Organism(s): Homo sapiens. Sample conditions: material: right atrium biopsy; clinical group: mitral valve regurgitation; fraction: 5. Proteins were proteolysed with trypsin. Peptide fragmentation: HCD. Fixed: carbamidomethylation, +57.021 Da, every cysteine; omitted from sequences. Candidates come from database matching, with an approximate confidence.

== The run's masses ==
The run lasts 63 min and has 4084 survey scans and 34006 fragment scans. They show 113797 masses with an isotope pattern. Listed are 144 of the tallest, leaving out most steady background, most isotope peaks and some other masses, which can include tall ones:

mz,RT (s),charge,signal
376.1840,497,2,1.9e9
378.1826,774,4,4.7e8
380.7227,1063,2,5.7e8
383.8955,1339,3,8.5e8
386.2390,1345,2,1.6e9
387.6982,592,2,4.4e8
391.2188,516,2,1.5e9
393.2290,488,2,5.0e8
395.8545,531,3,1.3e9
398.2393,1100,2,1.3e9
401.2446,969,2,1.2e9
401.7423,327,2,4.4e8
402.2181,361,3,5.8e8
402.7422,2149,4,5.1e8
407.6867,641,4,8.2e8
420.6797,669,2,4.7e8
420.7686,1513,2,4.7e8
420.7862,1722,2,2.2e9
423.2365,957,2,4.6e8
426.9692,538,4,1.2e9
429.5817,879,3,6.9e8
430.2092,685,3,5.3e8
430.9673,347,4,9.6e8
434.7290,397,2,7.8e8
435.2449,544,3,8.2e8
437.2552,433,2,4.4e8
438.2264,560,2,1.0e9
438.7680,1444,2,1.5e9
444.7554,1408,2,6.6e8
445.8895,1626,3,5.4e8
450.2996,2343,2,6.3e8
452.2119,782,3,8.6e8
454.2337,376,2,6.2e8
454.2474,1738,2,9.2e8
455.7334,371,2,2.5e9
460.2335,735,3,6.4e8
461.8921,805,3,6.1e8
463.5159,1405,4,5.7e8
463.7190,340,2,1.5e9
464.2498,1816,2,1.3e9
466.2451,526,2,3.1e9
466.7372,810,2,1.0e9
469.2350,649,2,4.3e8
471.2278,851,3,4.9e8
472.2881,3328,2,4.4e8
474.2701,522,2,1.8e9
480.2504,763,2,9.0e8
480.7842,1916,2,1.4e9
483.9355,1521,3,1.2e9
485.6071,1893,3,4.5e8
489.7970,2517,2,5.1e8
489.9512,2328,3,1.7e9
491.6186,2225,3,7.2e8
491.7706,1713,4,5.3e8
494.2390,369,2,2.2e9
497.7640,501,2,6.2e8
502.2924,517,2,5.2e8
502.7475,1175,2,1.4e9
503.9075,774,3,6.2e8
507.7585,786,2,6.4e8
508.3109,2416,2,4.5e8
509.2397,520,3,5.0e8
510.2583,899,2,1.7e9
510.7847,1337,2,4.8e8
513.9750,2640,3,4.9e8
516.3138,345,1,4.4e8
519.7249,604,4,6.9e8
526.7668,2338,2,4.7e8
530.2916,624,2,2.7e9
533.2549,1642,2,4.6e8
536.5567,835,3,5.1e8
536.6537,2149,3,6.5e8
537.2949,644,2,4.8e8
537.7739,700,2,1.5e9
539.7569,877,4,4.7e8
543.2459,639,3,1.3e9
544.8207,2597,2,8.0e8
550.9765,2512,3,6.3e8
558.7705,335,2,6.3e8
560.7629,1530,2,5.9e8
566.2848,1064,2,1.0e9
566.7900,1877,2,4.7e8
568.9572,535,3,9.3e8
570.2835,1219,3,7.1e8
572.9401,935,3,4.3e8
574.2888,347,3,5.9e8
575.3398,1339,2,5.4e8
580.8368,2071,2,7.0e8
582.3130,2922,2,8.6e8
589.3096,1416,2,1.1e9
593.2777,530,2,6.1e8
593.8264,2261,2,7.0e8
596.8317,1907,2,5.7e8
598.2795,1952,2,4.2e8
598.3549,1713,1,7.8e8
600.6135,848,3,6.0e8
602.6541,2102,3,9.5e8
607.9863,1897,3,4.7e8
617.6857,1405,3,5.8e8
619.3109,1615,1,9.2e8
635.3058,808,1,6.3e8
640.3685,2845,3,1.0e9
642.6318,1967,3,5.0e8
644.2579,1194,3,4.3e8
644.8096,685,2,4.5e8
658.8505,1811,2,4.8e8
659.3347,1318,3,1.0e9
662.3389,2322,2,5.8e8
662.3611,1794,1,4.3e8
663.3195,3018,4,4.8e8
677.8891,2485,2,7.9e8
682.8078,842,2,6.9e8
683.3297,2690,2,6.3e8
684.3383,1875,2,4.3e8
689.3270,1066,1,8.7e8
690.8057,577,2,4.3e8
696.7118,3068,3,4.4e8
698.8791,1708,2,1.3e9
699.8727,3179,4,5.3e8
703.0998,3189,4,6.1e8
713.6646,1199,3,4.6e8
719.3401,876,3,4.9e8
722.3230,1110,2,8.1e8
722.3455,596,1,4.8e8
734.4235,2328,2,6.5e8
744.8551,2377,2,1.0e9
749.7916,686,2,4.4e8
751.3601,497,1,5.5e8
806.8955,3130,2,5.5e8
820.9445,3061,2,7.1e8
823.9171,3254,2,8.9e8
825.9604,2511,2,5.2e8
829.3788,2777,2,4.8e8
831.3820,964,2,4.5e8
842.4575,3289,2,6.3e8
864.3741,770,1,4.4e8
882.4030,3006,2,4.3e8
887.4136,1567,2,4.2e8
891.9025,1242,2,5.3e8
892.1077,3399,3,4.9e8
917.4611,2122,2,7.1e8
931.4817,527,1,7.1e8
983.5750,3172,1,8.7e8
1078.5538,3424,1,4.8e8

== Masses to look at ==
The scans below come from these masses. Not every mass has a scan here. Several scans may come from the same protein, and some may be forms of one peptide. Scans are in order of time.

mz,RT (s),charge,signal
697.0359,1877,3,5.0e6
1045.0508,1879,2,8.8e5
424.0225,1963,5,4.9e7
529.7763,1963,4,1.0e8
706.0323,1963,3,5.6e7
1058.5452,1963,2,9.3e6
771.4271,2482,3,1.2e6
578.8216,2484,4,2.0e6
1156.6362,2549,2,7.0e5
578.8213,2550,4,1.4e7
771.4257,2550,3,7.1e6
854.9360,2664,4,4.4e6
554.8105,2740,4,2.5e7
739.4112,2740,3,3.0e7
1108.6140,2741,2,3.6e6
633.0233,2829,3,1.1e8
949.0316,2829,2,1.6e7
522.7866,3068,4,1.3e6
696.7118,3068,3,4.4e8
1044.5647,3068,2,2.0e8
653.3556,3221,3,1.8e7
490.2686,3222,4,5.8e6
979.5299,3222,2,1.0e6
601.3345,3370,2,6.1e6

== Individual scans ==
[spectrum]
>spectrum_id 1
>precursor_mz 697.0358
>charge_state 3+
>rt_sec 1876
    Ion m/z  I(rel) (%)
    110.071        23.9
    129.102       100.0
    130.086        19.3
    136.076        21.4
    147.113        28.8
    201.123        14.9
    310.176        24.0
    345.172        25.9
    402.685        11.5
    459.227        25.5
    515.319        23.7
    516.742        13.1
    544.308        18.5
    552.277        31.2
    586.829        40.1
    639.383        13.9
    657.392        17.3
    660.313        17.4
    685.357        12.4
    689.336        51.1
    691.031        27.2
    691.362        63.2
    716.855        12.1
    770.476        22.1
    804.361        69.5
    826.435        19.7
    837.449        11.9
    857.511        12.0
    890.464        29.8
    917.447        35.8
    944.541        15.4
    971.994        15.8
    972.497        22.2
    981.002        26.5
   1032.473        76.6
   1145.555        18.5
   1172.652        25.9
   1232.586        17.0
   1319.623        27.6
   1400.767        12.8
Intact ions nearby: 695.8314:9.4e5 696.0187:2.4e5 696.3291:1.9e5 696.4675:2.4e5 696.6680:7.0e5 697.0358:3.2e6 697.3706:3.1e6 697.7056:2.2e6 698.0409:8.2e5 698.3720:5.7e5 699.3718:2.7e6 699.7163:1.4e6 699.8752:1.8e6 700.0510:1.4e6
Matches:
- KGTEKLLSSLDIDHNQYK, probability 0.99
Protein: Myosin-6 (MYH6, P13533)
Fragment ions:
147.113  y(1)
310.176  y(2)
552.277  y(4)
689.336  y(5)
345.172  y(5)²⁺
804.361  y(6)
402.685  y(6)²⁺
917.447  y(7)
459.227  y(7)²⁺
1032.473  y(8)
516.742  y(8)²⁺
1145.555  y(9)
1232.586  y(10)
1319.623  y(11)
660.313  y(11)²⁺
716.855  y(12)²⁺
837.449  y(14)²⁺
981.002  y(17)²⁺
544.308  b(5)
657.392  b(6)
770.476  b(7)
857.511  b(8)
944.541  b(9)
1172.652  b(11)
586.829  b(11)²⁺
1400.767  b(13)
826.435  b(15)²⁺
890.464  b(16)²⁺
971.994  b(17)²⁺
129.102  y(1)-H2O
130.086  y(1)-NH3
972.497  y(17)-NH3²⁺
639.383  b(6)-H2O
691.031  p-H2O³⁺
691.362  p-NH3³⁺
201.123  int(LS)
110.071  Imm-H
136.076  Imm-Y

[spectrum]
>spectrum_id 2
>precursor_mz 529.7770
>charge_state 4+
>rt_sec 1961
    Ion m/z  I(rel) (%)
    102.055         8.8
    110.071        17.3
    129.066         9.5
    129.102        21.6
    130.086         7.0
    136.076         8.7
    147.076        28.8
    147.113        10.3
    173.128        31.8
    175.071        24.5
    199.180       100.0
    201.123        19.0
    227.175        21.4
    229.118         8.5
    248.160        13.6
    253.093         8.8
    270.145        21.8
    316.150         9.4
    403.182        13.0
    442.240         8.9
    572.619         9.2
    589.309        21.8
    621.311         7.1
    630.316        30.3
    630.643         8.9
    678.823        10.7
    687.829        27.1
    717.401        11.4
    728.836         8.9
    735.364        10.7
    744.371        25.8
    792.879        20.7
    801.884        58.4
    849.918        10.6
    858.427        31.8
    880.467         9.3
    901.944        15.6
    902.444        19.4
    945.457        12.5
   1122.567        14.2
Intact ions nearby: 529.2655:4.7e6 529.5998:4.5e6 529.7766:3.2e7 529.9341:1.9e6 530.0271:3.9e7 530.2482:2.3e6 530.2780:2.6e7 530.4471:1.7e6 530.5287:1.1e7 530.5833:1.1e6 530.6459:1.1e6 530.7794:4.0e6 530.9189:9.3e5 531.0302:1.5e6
Matches:
- LLSSLDIDHNQYKFGHTK, probability 0.99
Protein: Myosin-6 (MYH6, P13533) (or a close relative)
Fragment ions:
147.113  y(1)
248.160  y(2)
442.240  y(4)
589.309  y(5)
717.401  y(6)
880.467  y(7)
1122.567  y(9)
630.316  y(10)²⁺
687.829  y(11)²⁺
744.371  y(12)²⁺
801.884  y(13)²⁺
858.427  y(14)²⁺
572.619  y(14)³⁺
901.944  y(15)²⁺
945.457  y(16)²⁺
630.643  y(16)³⁺
227.175  b(2)
129.102  y(1)-H2O
130.086  y(1)-NH3
621.311  y(10)-H2O²⁺
678.823  y(11)-H2O²⁺
735.364  y(12)-H2O²⁺
792.879  y(13)-H2O²⁺
849.918  y(14)-NH3²⁺
199.180  a(2)
147.076  int(SS-CO)
173.128  int(LS-CO)
175.071  int(SS)
201.123  int(LS)
229.118  int(LD)
253.093  int(DH)
316.150  int(SLD)
403.182  int(SSLD)
110.071  Imm-H
136.076  Imm-Y
902.444  y(15)²⁺+i

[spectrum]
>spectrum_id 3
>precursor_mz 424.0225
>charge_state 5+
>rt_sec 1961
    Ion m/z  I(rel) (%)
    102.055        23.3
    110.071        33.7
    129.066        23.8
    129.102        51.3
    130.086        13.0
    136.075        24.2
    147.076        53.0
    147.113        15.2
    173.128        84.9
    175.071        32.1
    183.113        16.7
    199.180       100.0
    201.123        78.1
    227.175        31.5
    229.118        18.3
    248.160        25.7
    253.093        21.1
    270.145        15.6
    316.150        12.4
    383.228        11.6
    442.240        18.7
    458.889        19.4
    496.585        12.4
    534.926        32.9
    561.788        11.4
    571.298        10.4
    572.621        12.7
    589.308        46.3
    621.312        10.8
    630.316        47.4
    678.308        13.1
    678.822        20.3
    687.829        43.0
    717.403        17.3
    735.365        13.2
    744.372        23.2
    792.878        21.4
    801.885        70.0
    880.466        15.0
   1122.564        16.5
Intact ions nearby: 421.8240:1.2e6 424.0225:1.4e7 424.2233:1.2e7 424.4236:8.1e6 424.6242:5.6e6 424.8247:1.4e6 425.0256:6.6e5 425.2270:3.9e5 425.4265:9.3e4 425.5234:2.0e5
The same neutral mass as scan 2, in a different charge state and at about the same time. Recurring here: scan 2's y(6), y(7), y(9), y(10)²⁺, y(11)²⁺, y(12)²⁺, y(13)²⁺ and y(14)³⁺.
Matches:
- LLSSLDIDHNQYKFGHTK, probability 0.99
Protein: Myosin-6 (MYH6, P13533) (or a close relative)
Fragment ions:
147.113  y(1)
248.160  y(2)
442.240  y(4)
589.308  y(5)
717.403  y(6)
880.466  y(7)
1122.564  y(9)
561.788  y(9)²⁺
630.316  y(10)²⁺
687.829  y(11)²⁺
458.889  y(11)³⁺
744.372  y(12)²⁺
496.585  y(12)³⁺
801.885  y(13)²⁺
534.926  y(13)³⁺
572.621  y(14)³⁺
227.175  b(2)
129.102  y(1)-H2O
130.086  y(1)-NH3
571.298  y(5)-H2O
621.312  y(10)-H2O²⁺
678.822  y(11)-H2O²⁺
735.365  y(12)-H2O²⁺
792.878  y(13)-H2O²⁺
383.228  b(4)-H2O
199.180  a(2)
147.076  int(SS-CO)
173.128  int(LS-CO)
175.071  int(SS)
183.113  int(LS-H2O)
201.123  int(LS)
229.118  int(LD)
253.093  int(DH)
316.150  int(SLD)
110.071  Imm-H
136.075  Imm-Y

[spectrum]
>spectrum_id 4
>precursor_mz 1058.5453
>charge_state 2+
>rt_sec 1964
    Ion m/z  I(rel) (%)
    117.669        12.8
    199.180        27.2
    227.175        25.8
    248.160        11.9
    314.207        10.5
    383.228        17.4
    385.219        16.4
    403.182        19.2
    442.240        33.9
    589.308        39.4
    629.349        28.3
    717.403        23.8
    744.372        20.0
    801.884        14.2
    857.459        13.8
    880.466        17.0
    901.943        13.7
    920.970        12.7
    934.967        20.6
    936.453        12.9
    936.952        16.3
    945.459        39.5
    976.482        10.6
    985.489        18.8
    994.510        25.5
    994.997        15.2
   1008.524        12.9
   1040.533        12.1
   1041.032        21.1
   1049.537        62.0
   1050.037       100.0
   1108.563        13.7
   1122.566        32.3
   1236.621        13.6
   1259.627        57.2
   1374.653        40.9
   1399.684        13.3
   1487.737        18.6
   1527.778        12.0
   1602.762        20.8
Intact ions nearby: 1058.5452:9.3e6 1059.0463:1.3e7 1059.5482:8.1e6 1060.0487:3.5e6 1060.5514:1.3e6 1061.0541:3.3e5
Same neutral mass as scan 3, in a different charge state and at about the same time. The peaks in common include that scan's y(2), y(4), y(5), y(6), y(7), y(9), y(12)²⁺ and y(13)²⁺.
Matches:
- LLSSLDIDHNQYKFGHTK, probability 0.99
Protein: Myosin-6 (MYH6, P13533) (or a close relative)
Fragment ions:
248.160  y(2)
385.219  y(3)
442.240  y(4)
589.308  y(5)
717.403  y(6)
880.466  y(7)
1008.524  y(8)
1122.566  y(9)
1259.627  y(10)
1374.653  y(11)
1487.737  y(12)
744.372  y(12)²⁺
1602.762  y(13)
801.884  y(13)²⁺
901.943  y(15)²⁺
945.459  y(16)²⁺
227.175  b(2)
314.207  b(3)
629.349  b(6)
857.459  b(8)
994.510  b(9)
1108.563  b(10)
1236.621  b(11)
1399.684  b(12)
1527.778  b(13)
934.967  b(16)²⁺
985.489  b(17)²⁺
936.453  y(16)-H2O²⁺
936.952  y(16)-NH3²⁺
383.228  b(4)-H2O
976.482  b(17)-H2O²⁺
199.180  a(2)
1049.537  p-H2O²⁺
1050.037  p-NH3²⁺
403.182  int(SSLD)

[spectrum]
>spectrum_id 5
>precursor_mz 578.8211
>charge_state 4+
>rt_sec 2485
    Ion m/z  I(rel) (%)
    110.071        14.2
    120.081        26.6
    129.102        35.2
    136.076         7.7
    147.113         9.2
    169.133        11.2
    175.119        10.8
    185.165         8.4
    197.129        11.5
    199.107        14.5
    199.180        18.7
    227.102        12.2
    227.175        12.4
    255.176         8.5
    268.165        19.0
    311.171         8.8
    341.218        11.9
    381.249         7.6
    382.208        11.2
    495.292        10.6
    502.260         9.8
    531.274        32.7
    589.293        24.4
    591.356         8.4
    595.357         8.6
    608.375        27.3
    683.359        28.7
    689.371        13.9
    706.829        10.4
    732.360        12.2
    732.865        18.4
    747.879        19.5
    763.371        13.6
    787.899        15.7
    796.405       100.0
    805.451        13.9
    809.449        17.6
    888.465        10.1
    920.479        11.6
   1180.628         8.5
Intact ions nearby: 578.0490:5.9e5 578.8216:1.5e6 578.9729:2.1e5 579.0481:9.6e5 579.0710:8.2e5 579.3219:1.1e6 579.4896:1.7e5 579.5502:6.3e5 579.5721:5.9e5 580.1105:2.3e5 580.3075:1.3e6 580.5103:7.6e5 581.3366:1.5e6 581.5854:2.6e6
Matches:
- ILNPVAIPEGQFIDSRKGTEK, probability 0.99
Protein: Myosin-6 (MYH6, P13533)
Fragment ions:
147.113  y(1)
805.451  y(7)
920.479  y(8)
1180.628  y(10)
683.359  y(12)²⁺
747.879  y(13)²⁺
796.405  y(14)²⁺
531.274  y(14)³⁺
888.465  y(16)²⁺
227.175  b(2)
341.218  b(3)
608.375  b(6)
129.102  y(1)-H2O
787.899  y(14)-NH3²⁺
199.180  a(2)
169.133  int(PV-CO)
197.129  int(PV)
199.107  int(PE-CO)
227.102  int(PE)
268.165  int(PVA)
311.171  int(NPV)
381.249  int(PVAI)
382.208  int(NPVA)
120.081  Imm-F

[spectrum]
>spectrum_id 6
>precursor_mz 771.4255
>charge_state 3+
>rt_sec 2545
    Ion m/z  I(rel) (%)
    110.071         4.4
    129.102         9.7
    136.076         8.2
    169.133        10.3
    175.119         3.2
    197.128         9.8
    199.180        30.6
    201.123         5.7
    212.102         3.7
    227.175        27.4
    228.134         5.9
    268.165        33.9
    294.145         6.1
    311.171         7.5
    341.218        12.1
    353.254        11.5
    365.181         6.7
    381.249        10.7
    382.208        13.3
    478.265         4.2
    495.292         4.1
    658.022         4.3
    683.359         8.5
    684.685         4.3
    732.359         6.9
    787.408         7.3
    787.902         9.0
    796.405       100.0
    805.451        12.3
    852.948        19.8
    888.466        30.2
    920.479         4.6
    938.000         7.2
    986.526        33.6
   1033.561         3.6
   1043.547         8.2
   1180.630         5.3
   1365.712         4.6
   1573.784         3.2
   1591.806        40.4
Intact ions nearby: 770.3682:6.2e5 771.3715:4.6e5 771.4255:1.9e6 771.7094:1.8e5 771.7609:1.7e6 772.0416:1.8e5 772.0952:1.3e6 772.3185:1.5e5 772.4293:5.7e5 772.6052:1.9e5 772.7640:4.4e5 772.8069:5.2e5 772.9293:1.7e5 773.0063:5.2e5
Same neutral mass as scan 5, in a different charge state. Shared peaks include scan 5's b(2), b(3), y(7), y(8), y(10), y(12)²⁺, y(14)²⁺ and y(16)²⁺.
Matches:
- ILNPVAIPEGQFIDSRKGTEK, probability 0.99
Protein: Myosin-6 (MYH6, P13533)
Fragment ions:
805.451  y(7)
920.479  y(8)
1033.561  y(9)
1180.630  y(10)
1365.712  y(12)
683.359  y(12)²⁺
1591.806  y(14)
796.405  y(14)²⁺
852.948  y(15)²⁺
888.466  y(16)²⁺
938.000  y(17)²⁺
986.526  y(18)²⁺
658.022  y(18)³⁺
1043.547  y(19)²⁺
227.175  b(2)
341.218  b(3)
129.102  y(1)-H2O
1573.784  y(14)-H2O
787.408  y(14)-H2O²⁺
199.180  a(2)
169.133  int(PV-CO)
197.128  int(PV)
212.102  int(NP)
228.134  int(LN)
268.165  int(PVA)
311.171  int(NPV)
381.249  int(PVAI)
382.208  int(NPVA)

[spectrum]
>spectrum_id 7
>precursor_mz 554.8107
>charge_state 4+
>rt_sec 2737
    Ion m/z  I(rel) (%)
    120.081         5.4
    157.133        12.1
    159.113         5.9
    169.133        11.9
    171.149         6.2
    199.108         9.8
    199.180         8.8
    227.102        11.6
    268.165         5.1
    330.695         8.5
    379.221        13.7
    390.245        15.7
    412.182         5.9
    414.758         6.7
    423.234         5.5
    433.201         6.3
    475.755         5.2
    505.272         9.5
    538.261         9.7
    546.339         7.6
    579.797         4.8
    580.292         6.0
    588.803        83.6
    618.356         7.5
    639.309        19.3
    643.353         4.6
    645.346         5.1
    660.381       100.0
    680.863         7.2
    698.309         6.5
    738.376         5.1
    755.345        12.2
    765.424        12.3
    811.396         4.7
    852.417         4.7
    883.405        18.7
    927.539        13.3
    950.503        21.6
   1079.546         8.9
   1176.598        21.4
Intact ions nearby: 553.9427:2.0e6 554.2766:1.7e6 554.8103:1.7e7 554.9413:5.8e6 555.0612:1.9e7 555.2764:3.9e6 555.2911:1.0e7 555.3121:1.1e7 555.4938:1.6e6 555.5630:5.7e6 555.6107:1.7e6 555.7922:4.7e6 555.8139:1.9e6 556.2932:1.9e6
Matches:
- YRILNPVAIPEGQFIDSRK, probability 0.99
Protein: Myosin-6 (MYH6, P13533)
Fragment ions:
390.245  y(3)
505.272  y(4)
618.356  y(5)
765.424  y(6)
950.503  y(8)
475.755  y(8)²⁺
1079.546  y(9)
1176.598  y(10)
588.803  y(10)²⁺
645.346  y(11)²⁺
680.863  y(12)²⁺
546.339  b(4)
660.381  b(5)
330.695  b(5)²⁺
379.221  b(6)²⁺
927.539  b(8)
579.797  y(10)-H2O²⁺
580.292  y(10)-NH3²⁺
643.353  b(5)-NH3
199.108  int(PE-CO)
227.102  int(PE)
268.165  int(PVA)
412.182  int(PEGQ)
120.081  Imm-F

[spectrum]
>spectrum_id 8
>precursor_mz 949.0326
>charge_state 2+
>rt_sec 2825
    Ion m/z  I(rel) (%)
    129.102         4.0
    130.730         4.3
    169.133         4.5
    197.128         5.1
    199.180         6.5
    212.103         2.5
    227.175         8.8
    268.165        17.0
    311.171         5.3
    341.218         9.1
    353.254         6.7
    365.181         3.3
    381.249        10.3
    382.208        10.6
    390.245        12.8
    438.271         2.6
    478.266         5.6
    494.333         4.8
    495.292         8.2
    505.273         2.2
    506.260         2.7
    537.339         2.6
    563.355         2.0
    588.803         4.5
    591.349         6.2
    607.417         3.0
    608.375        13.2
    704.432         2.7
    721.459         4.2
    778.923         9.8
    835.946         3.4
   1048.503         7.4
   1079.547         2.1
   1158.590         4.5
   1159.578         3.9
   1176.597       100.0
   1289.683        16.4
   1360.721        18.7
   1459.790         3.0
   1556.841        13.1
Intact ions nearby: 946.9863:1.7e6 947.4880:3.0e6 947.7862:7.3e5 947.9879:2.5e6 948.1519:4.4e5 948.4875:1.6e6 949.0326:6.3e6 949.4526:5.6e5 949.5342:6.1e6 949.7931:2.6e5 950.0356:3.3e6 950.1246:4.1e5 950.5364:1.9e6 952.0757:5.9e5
Against scan 7, this peptide measures about 319.16 Da lighter. Shared peaks include scan 7's y(3), y(4), y(9), y(10) and y(10)²⁺. Moved by the same mass: that scan's b(4) to 227.175 (b(2) here), b(5) to 341.218 (b(3) here), b(8) to 608.375 (b(6) here).
Matches:
- ILNPVAIPEGQFIDSRK, probability 0.99
Protein: Myosin-6 (MYH6, P13533)
Fragment ions:
390.245  y(3)
505.273  y(4)
1079.547  y(9)
1176.597  y(10)
588.803  y(10)²⁺
1289.683  y(11)
1360.721  y(12)
1459.790  y(13)
1556.841  y(14)
778.923  y(14)²⁺
835.946  y(15)²⁺
227.175  b(2)
341.218  b(3)
438.271  b(4)
537.339  b(5)
608.375  b(6)
721.459  b(7)
129.102  y(1)-H2O
1158.590  y(10)-H2O
1159.578  y(10)-NH3
591.349  b(6)-NH3
704.432  b(7)-NH3
199.180  a(2)
169.133  int(PV-CO)
197.128  int(PV)
212.103  int(NP)
268.165  int(PVA)
311.171  int(NPV)
381.249  int(PVAI)
382.208  int(NPVA)

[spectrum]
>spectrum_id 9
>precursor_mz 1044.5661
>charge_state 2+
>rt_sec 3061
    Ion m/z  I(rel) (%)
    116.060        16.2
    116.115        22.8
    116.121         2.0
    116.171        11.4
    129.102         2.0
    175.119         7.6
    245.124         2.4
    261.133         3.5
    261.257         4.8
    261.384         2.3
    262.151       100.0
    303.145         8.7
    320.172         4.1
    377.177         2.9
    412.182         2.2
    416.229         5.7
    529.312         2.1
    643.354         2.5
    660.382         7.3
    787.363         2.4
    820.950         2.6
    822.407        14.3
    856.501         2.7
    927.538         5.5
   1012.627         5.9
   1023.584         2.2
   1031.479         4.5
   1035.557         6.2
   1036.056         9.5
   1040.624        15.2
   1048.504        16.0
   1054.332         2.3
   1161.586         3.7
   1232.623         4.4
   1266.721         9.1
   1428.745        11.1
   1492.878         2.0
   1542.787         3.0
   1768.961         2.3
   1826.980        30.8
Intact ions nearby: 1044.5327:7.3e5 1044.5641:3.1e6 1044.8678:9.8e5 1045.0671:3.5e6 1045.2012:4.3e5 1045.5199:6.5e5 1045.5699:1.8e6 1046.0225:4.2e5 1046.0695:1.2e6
Relative to scan 7, this peptide measures about 128.10 Da lighter. Shared peaks include scan 7's b(5) and b(8). Shifted by that mass: scan 7's y(3) to 262.151 (y(2) here), y(4) to 377.177 (y(3) here), y(8) to 822.407 (y(7) here), y(10) to 1048.504 (y(9) here).
Matches:
- YRILNPVAIPEGQFIDSR, probability 0.99
Protein: Myosin-6 (MYH6, P13533)
Fragment ions:
175.119  y(1)
262.151  y(2)
377.177  y(3)
822.407  y(7)
1048.504  y(9)
1161.586  y(10)
1232.623  y(11)
1428.745  y(13)
1542.787  y(14)
1768.961  y(16)
320.172  b(2)
660.382  b(5)
856.501  b(7)
927.538  b(8)
1040.624  b(9)
1266.721  b(11)
1826.980  b(16)
245.124  y(2)-NH3
1031.479  y(9)-NH3
303.145  b(2)-NH3
416.229  b(3)-NH3
529.312  b(4)-NH3
643.354  b(5)-NH3
1012.627  a(9)
1035.557  p-H2O²⁺
1036.056  p-NH3²⁺
412.182  int(PEGQ)

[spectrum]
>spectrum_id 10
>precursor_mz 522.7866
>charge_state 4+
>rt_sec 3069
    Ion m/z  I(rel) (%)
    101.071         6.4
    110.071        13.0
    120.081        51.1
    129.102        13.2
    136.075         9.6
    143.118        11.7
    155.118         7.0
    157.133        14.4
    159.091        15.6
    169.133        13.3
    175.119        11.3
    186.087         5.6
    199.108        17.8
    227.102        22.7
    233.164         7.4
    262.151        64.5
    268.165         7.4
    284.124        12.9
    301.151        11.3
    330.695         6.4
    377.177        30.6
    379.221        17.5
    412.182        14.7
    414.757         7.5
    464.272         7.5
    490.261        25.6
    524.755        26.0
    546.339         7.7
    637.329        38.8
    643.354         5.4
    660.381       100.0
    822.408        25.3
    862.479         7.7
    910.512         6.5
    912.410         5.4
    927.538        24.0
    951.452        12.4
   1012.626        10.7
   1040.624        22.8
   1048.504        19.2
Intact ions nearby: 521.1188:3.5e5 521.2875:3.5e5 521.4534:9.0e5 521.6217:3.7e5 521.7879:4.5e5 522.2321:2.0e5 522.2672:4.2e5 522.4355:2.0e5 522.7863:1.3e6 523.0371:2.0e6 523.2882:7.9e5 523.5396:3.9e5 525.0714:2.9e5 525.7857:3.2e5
Same neutral mass as scan 9, in a different charge state and at about the same time. The peaks in common include that scan's b(5), b(8), b(9), y(1), y(2), y(3), y(7) and y(9).
Matches:
- YRILNPVAIPEGQFIDSR, probability 0.99
Protein: Myosin-6 (MYH6, P13533)
Fragment ions:
175.119  y(1)
262.151  y(2)
377.177  y(3)
490.261  y(4)
637.329  y(5)
822.408  y(7)
951.452  y(8)
1048.504  y(9)
524.755  y(9)²⁺
546.339  b(4)
660.381  b(5)
330.695  b(5)²⁺
379.221  b(6)²⁺
927.538  b(8)
464.272  b(8)²⁺
1040.624  b(9)
643.354  b(5)-NH3
910.512  b(8)-NH3
1012.626  a(9)
186.087  int(GQ)
199.108  int(PE-CO)
227.102  int(PE)
268.165  int(PVA)
284.124  int(PEG)
412.182  int(PEGQ)
101.071  Imm-Q
120.081  Imm-F
136.075  Imm-Y

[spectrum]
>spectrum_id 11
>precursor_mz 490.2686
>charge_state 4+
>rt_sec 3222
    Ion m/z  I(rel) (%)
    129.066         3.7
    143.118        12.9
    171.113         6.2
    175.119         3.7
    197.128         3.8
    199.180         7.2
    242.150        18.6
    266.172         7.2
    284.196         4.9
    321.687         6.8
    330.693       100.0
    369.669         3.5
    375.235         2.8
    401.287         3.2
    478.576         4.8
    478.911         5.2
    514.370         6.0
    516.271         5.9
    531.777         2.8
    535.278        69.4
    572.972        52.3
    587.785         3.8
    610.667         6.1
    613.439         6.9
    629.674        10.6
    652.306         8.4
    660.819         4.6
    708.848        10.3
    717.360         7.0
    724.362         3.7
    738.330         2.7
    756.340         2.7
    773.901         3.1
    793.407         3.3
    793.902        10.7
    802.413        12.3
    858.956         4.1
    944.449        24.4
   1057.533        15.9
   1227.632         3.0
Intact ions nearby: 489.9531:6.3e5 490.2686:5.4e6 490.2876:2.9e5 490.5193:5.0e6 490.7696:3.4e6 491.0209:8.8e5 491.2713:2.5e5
Matches:
- AGLLGLLEEMRDERLSR, probability 0.99
Protein: Myosin-6 (MYH6, P13533) (or a close relative)
Fragment ions:
175.119  y(1)
375.235  y(3)
266.172  y(4)²⁺
330.693  y(5)²⁺
531.777  y(8)²⁺
660.819  y(10)²⁺
717.360  y(11)²⁺
478.576  y(11)³⁺
773.901  y(12)²⁺
516.271  y(12)³⁺
802.413  y(13)²⁺
535.278  y(13)³⁺
858.956  y(14)²⁺
572.972  y(14)³⁺
610.667  y(15)³⁺
629.674  y(16)³⁺
129.066  b(2)
242.150  b(3)
321.687  y(5)-H2O²⁺
587.785  y(9)-NH3²⁺
652.306  y(10)-NH3²⁺
708.848  y(11)-NH3²⁺
793.407  y(13)-H2O²⁺
793.902  y(13)-NH3²⁺
143.118  int(GL-CO)
171.113  int(GL)
284.196  int(GLL)
478.911  y(11)³⁺+i

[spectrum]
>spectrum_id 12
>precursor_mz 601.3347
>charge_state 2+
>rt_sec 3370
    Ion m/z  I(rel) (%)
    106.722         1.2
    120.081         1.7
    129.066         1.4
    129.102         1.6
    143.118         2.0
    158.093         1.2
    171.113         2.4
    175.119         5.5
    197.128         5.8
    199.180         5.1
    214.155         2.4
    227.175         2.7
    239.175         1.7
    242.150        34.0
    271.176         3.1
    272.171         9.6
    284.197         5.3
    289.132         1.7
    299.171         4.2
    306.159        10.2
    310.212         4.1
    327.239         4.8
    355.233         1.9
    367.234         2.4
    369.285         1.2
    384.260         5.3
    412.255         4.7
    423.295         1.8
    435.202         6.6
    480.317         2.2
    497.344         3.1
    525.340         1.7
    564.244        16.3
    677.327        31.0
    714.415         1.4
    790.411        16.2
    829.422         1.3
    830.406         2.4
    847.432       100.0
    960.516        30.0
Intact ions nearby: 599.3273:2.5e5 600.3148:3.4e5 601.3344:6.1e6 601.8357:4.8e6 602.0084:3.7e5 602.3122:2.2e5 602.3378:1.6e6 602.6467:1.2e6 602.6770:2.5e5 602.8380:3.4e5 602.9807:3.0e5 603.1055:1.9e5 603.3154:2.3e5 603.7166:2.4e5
Compared with scan 11, this peptide measures about 756.39 Da lighter. Shared peaks include scan 11's b(2), b(3) and y(1).
Matches:
- AGLLGLLEEMR, probability 0.99
Protein: Myosin-6 (MYH6, P13533) (or a close relative)
Fragment ions:
175.119  y(1)
306.159  y(2)
435.202  y(3)
564.244  y(4)
677.327  y(5)
790.411  y(6)
847.432  y(7)
960.516  y(8)
129.066  b(2)
242.150  b(3)
355.233  b(4)
412.255  b(5)
525.340  b(6)
158.093  y(1)-NH3
289.132  y(2)-NH3
829.422  y(7)-H2O
830.406  y(7)-NH3
214.155  a(3)
327.239  a(4)
384.260  a(5)
497.344  a(6)
143.118  int(GL-CO)
171.113  int(GL)
199.180  int(LL-CO)
227.175  int(LL)
284.197  int(GLL)

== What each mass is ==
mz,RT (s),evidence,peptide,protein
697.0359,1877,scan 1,KGTEKLLSSLDIDHNQYK,MYH6
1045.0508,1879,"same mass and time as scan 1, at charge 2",KGTEKLLSSLDIDHNQYK,MYH6
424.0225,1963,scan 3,LLSSLDIDHNQYKFGHTK,MYH6 (or a close relative)
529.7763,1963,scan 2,LLSSLDIDHNQYKFGHTK,MYH6 (or a close relative)
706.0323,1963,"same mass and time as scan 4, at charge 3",LLSSLDIDHNQYKFGHTK,MYH6 (or a close relative)
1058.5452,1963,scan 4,LLSSLDIDHNQYKFGHTK,MYH6 (or a close relative)
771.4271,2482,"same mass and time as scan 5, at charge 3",ILNPVAIPEGQFIDSRKGTEK,MYH6
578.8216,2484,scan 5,ILNPVAIPEGQFIDSRKGTEK,MYH6
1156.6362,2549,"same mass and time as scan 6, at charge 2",ILNPVAIPEGQFIDSRKGTEK,MYH6
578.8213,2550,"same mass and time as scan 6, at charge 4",ILNPVAIPEGQFIDSRKGTEK,MYH6
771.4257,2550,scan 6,ILNPVAIPEGQFIDSRKGTEK,MYH6
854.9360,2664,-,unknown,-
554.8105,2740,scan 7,YRILNPVAIPEGQFIDSRK,MYH6
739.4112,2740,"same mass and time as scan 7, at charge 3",YRILNPVAIPEGQFIDSRK,MYH6
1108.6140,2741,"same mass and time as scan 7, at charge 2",YRILNPVAIPEGQFIDSRK,MYH6
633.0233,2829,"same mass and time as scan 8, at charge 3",ILNPVAIPEGQFIDSRK,MYH6
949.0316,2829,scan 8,ILNPVAIPEGQFIDSRK,MYH6
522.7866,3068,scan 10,YRILNPVAIPEGQFIDSR,MYH6
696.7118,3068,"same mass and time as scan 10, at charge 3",YRILNPVAIPEGQFIDSR,MYH6
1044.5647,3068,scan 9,YRILNPVAIPEGQFIDSR,MYH6
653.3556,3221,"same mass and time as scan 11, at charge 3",AGLLGLLEEMRDERLSR,MYH6 (or a close relative)
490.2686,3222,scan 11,AGLLGLLEEMRDERLSR,MYH6 (or a close relative)
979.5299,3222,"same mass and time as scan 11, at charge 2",AGLLGLLEEMRDERLSR,MYH6 (or a close relative)
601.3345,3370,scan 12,AGLLGLLEEMR,MYH6 (or a close relative)

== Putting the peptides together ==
- Scans 1, 2, 3, 4, 5, 6, 7, 8, 9, 10, 11 and 12: 8 peptides of Myosin-6 (MYH6, P13533). These scans cover residues 724-764 and 769-785 of its 1939 residues. 3 of the peptides could also come from a close relative.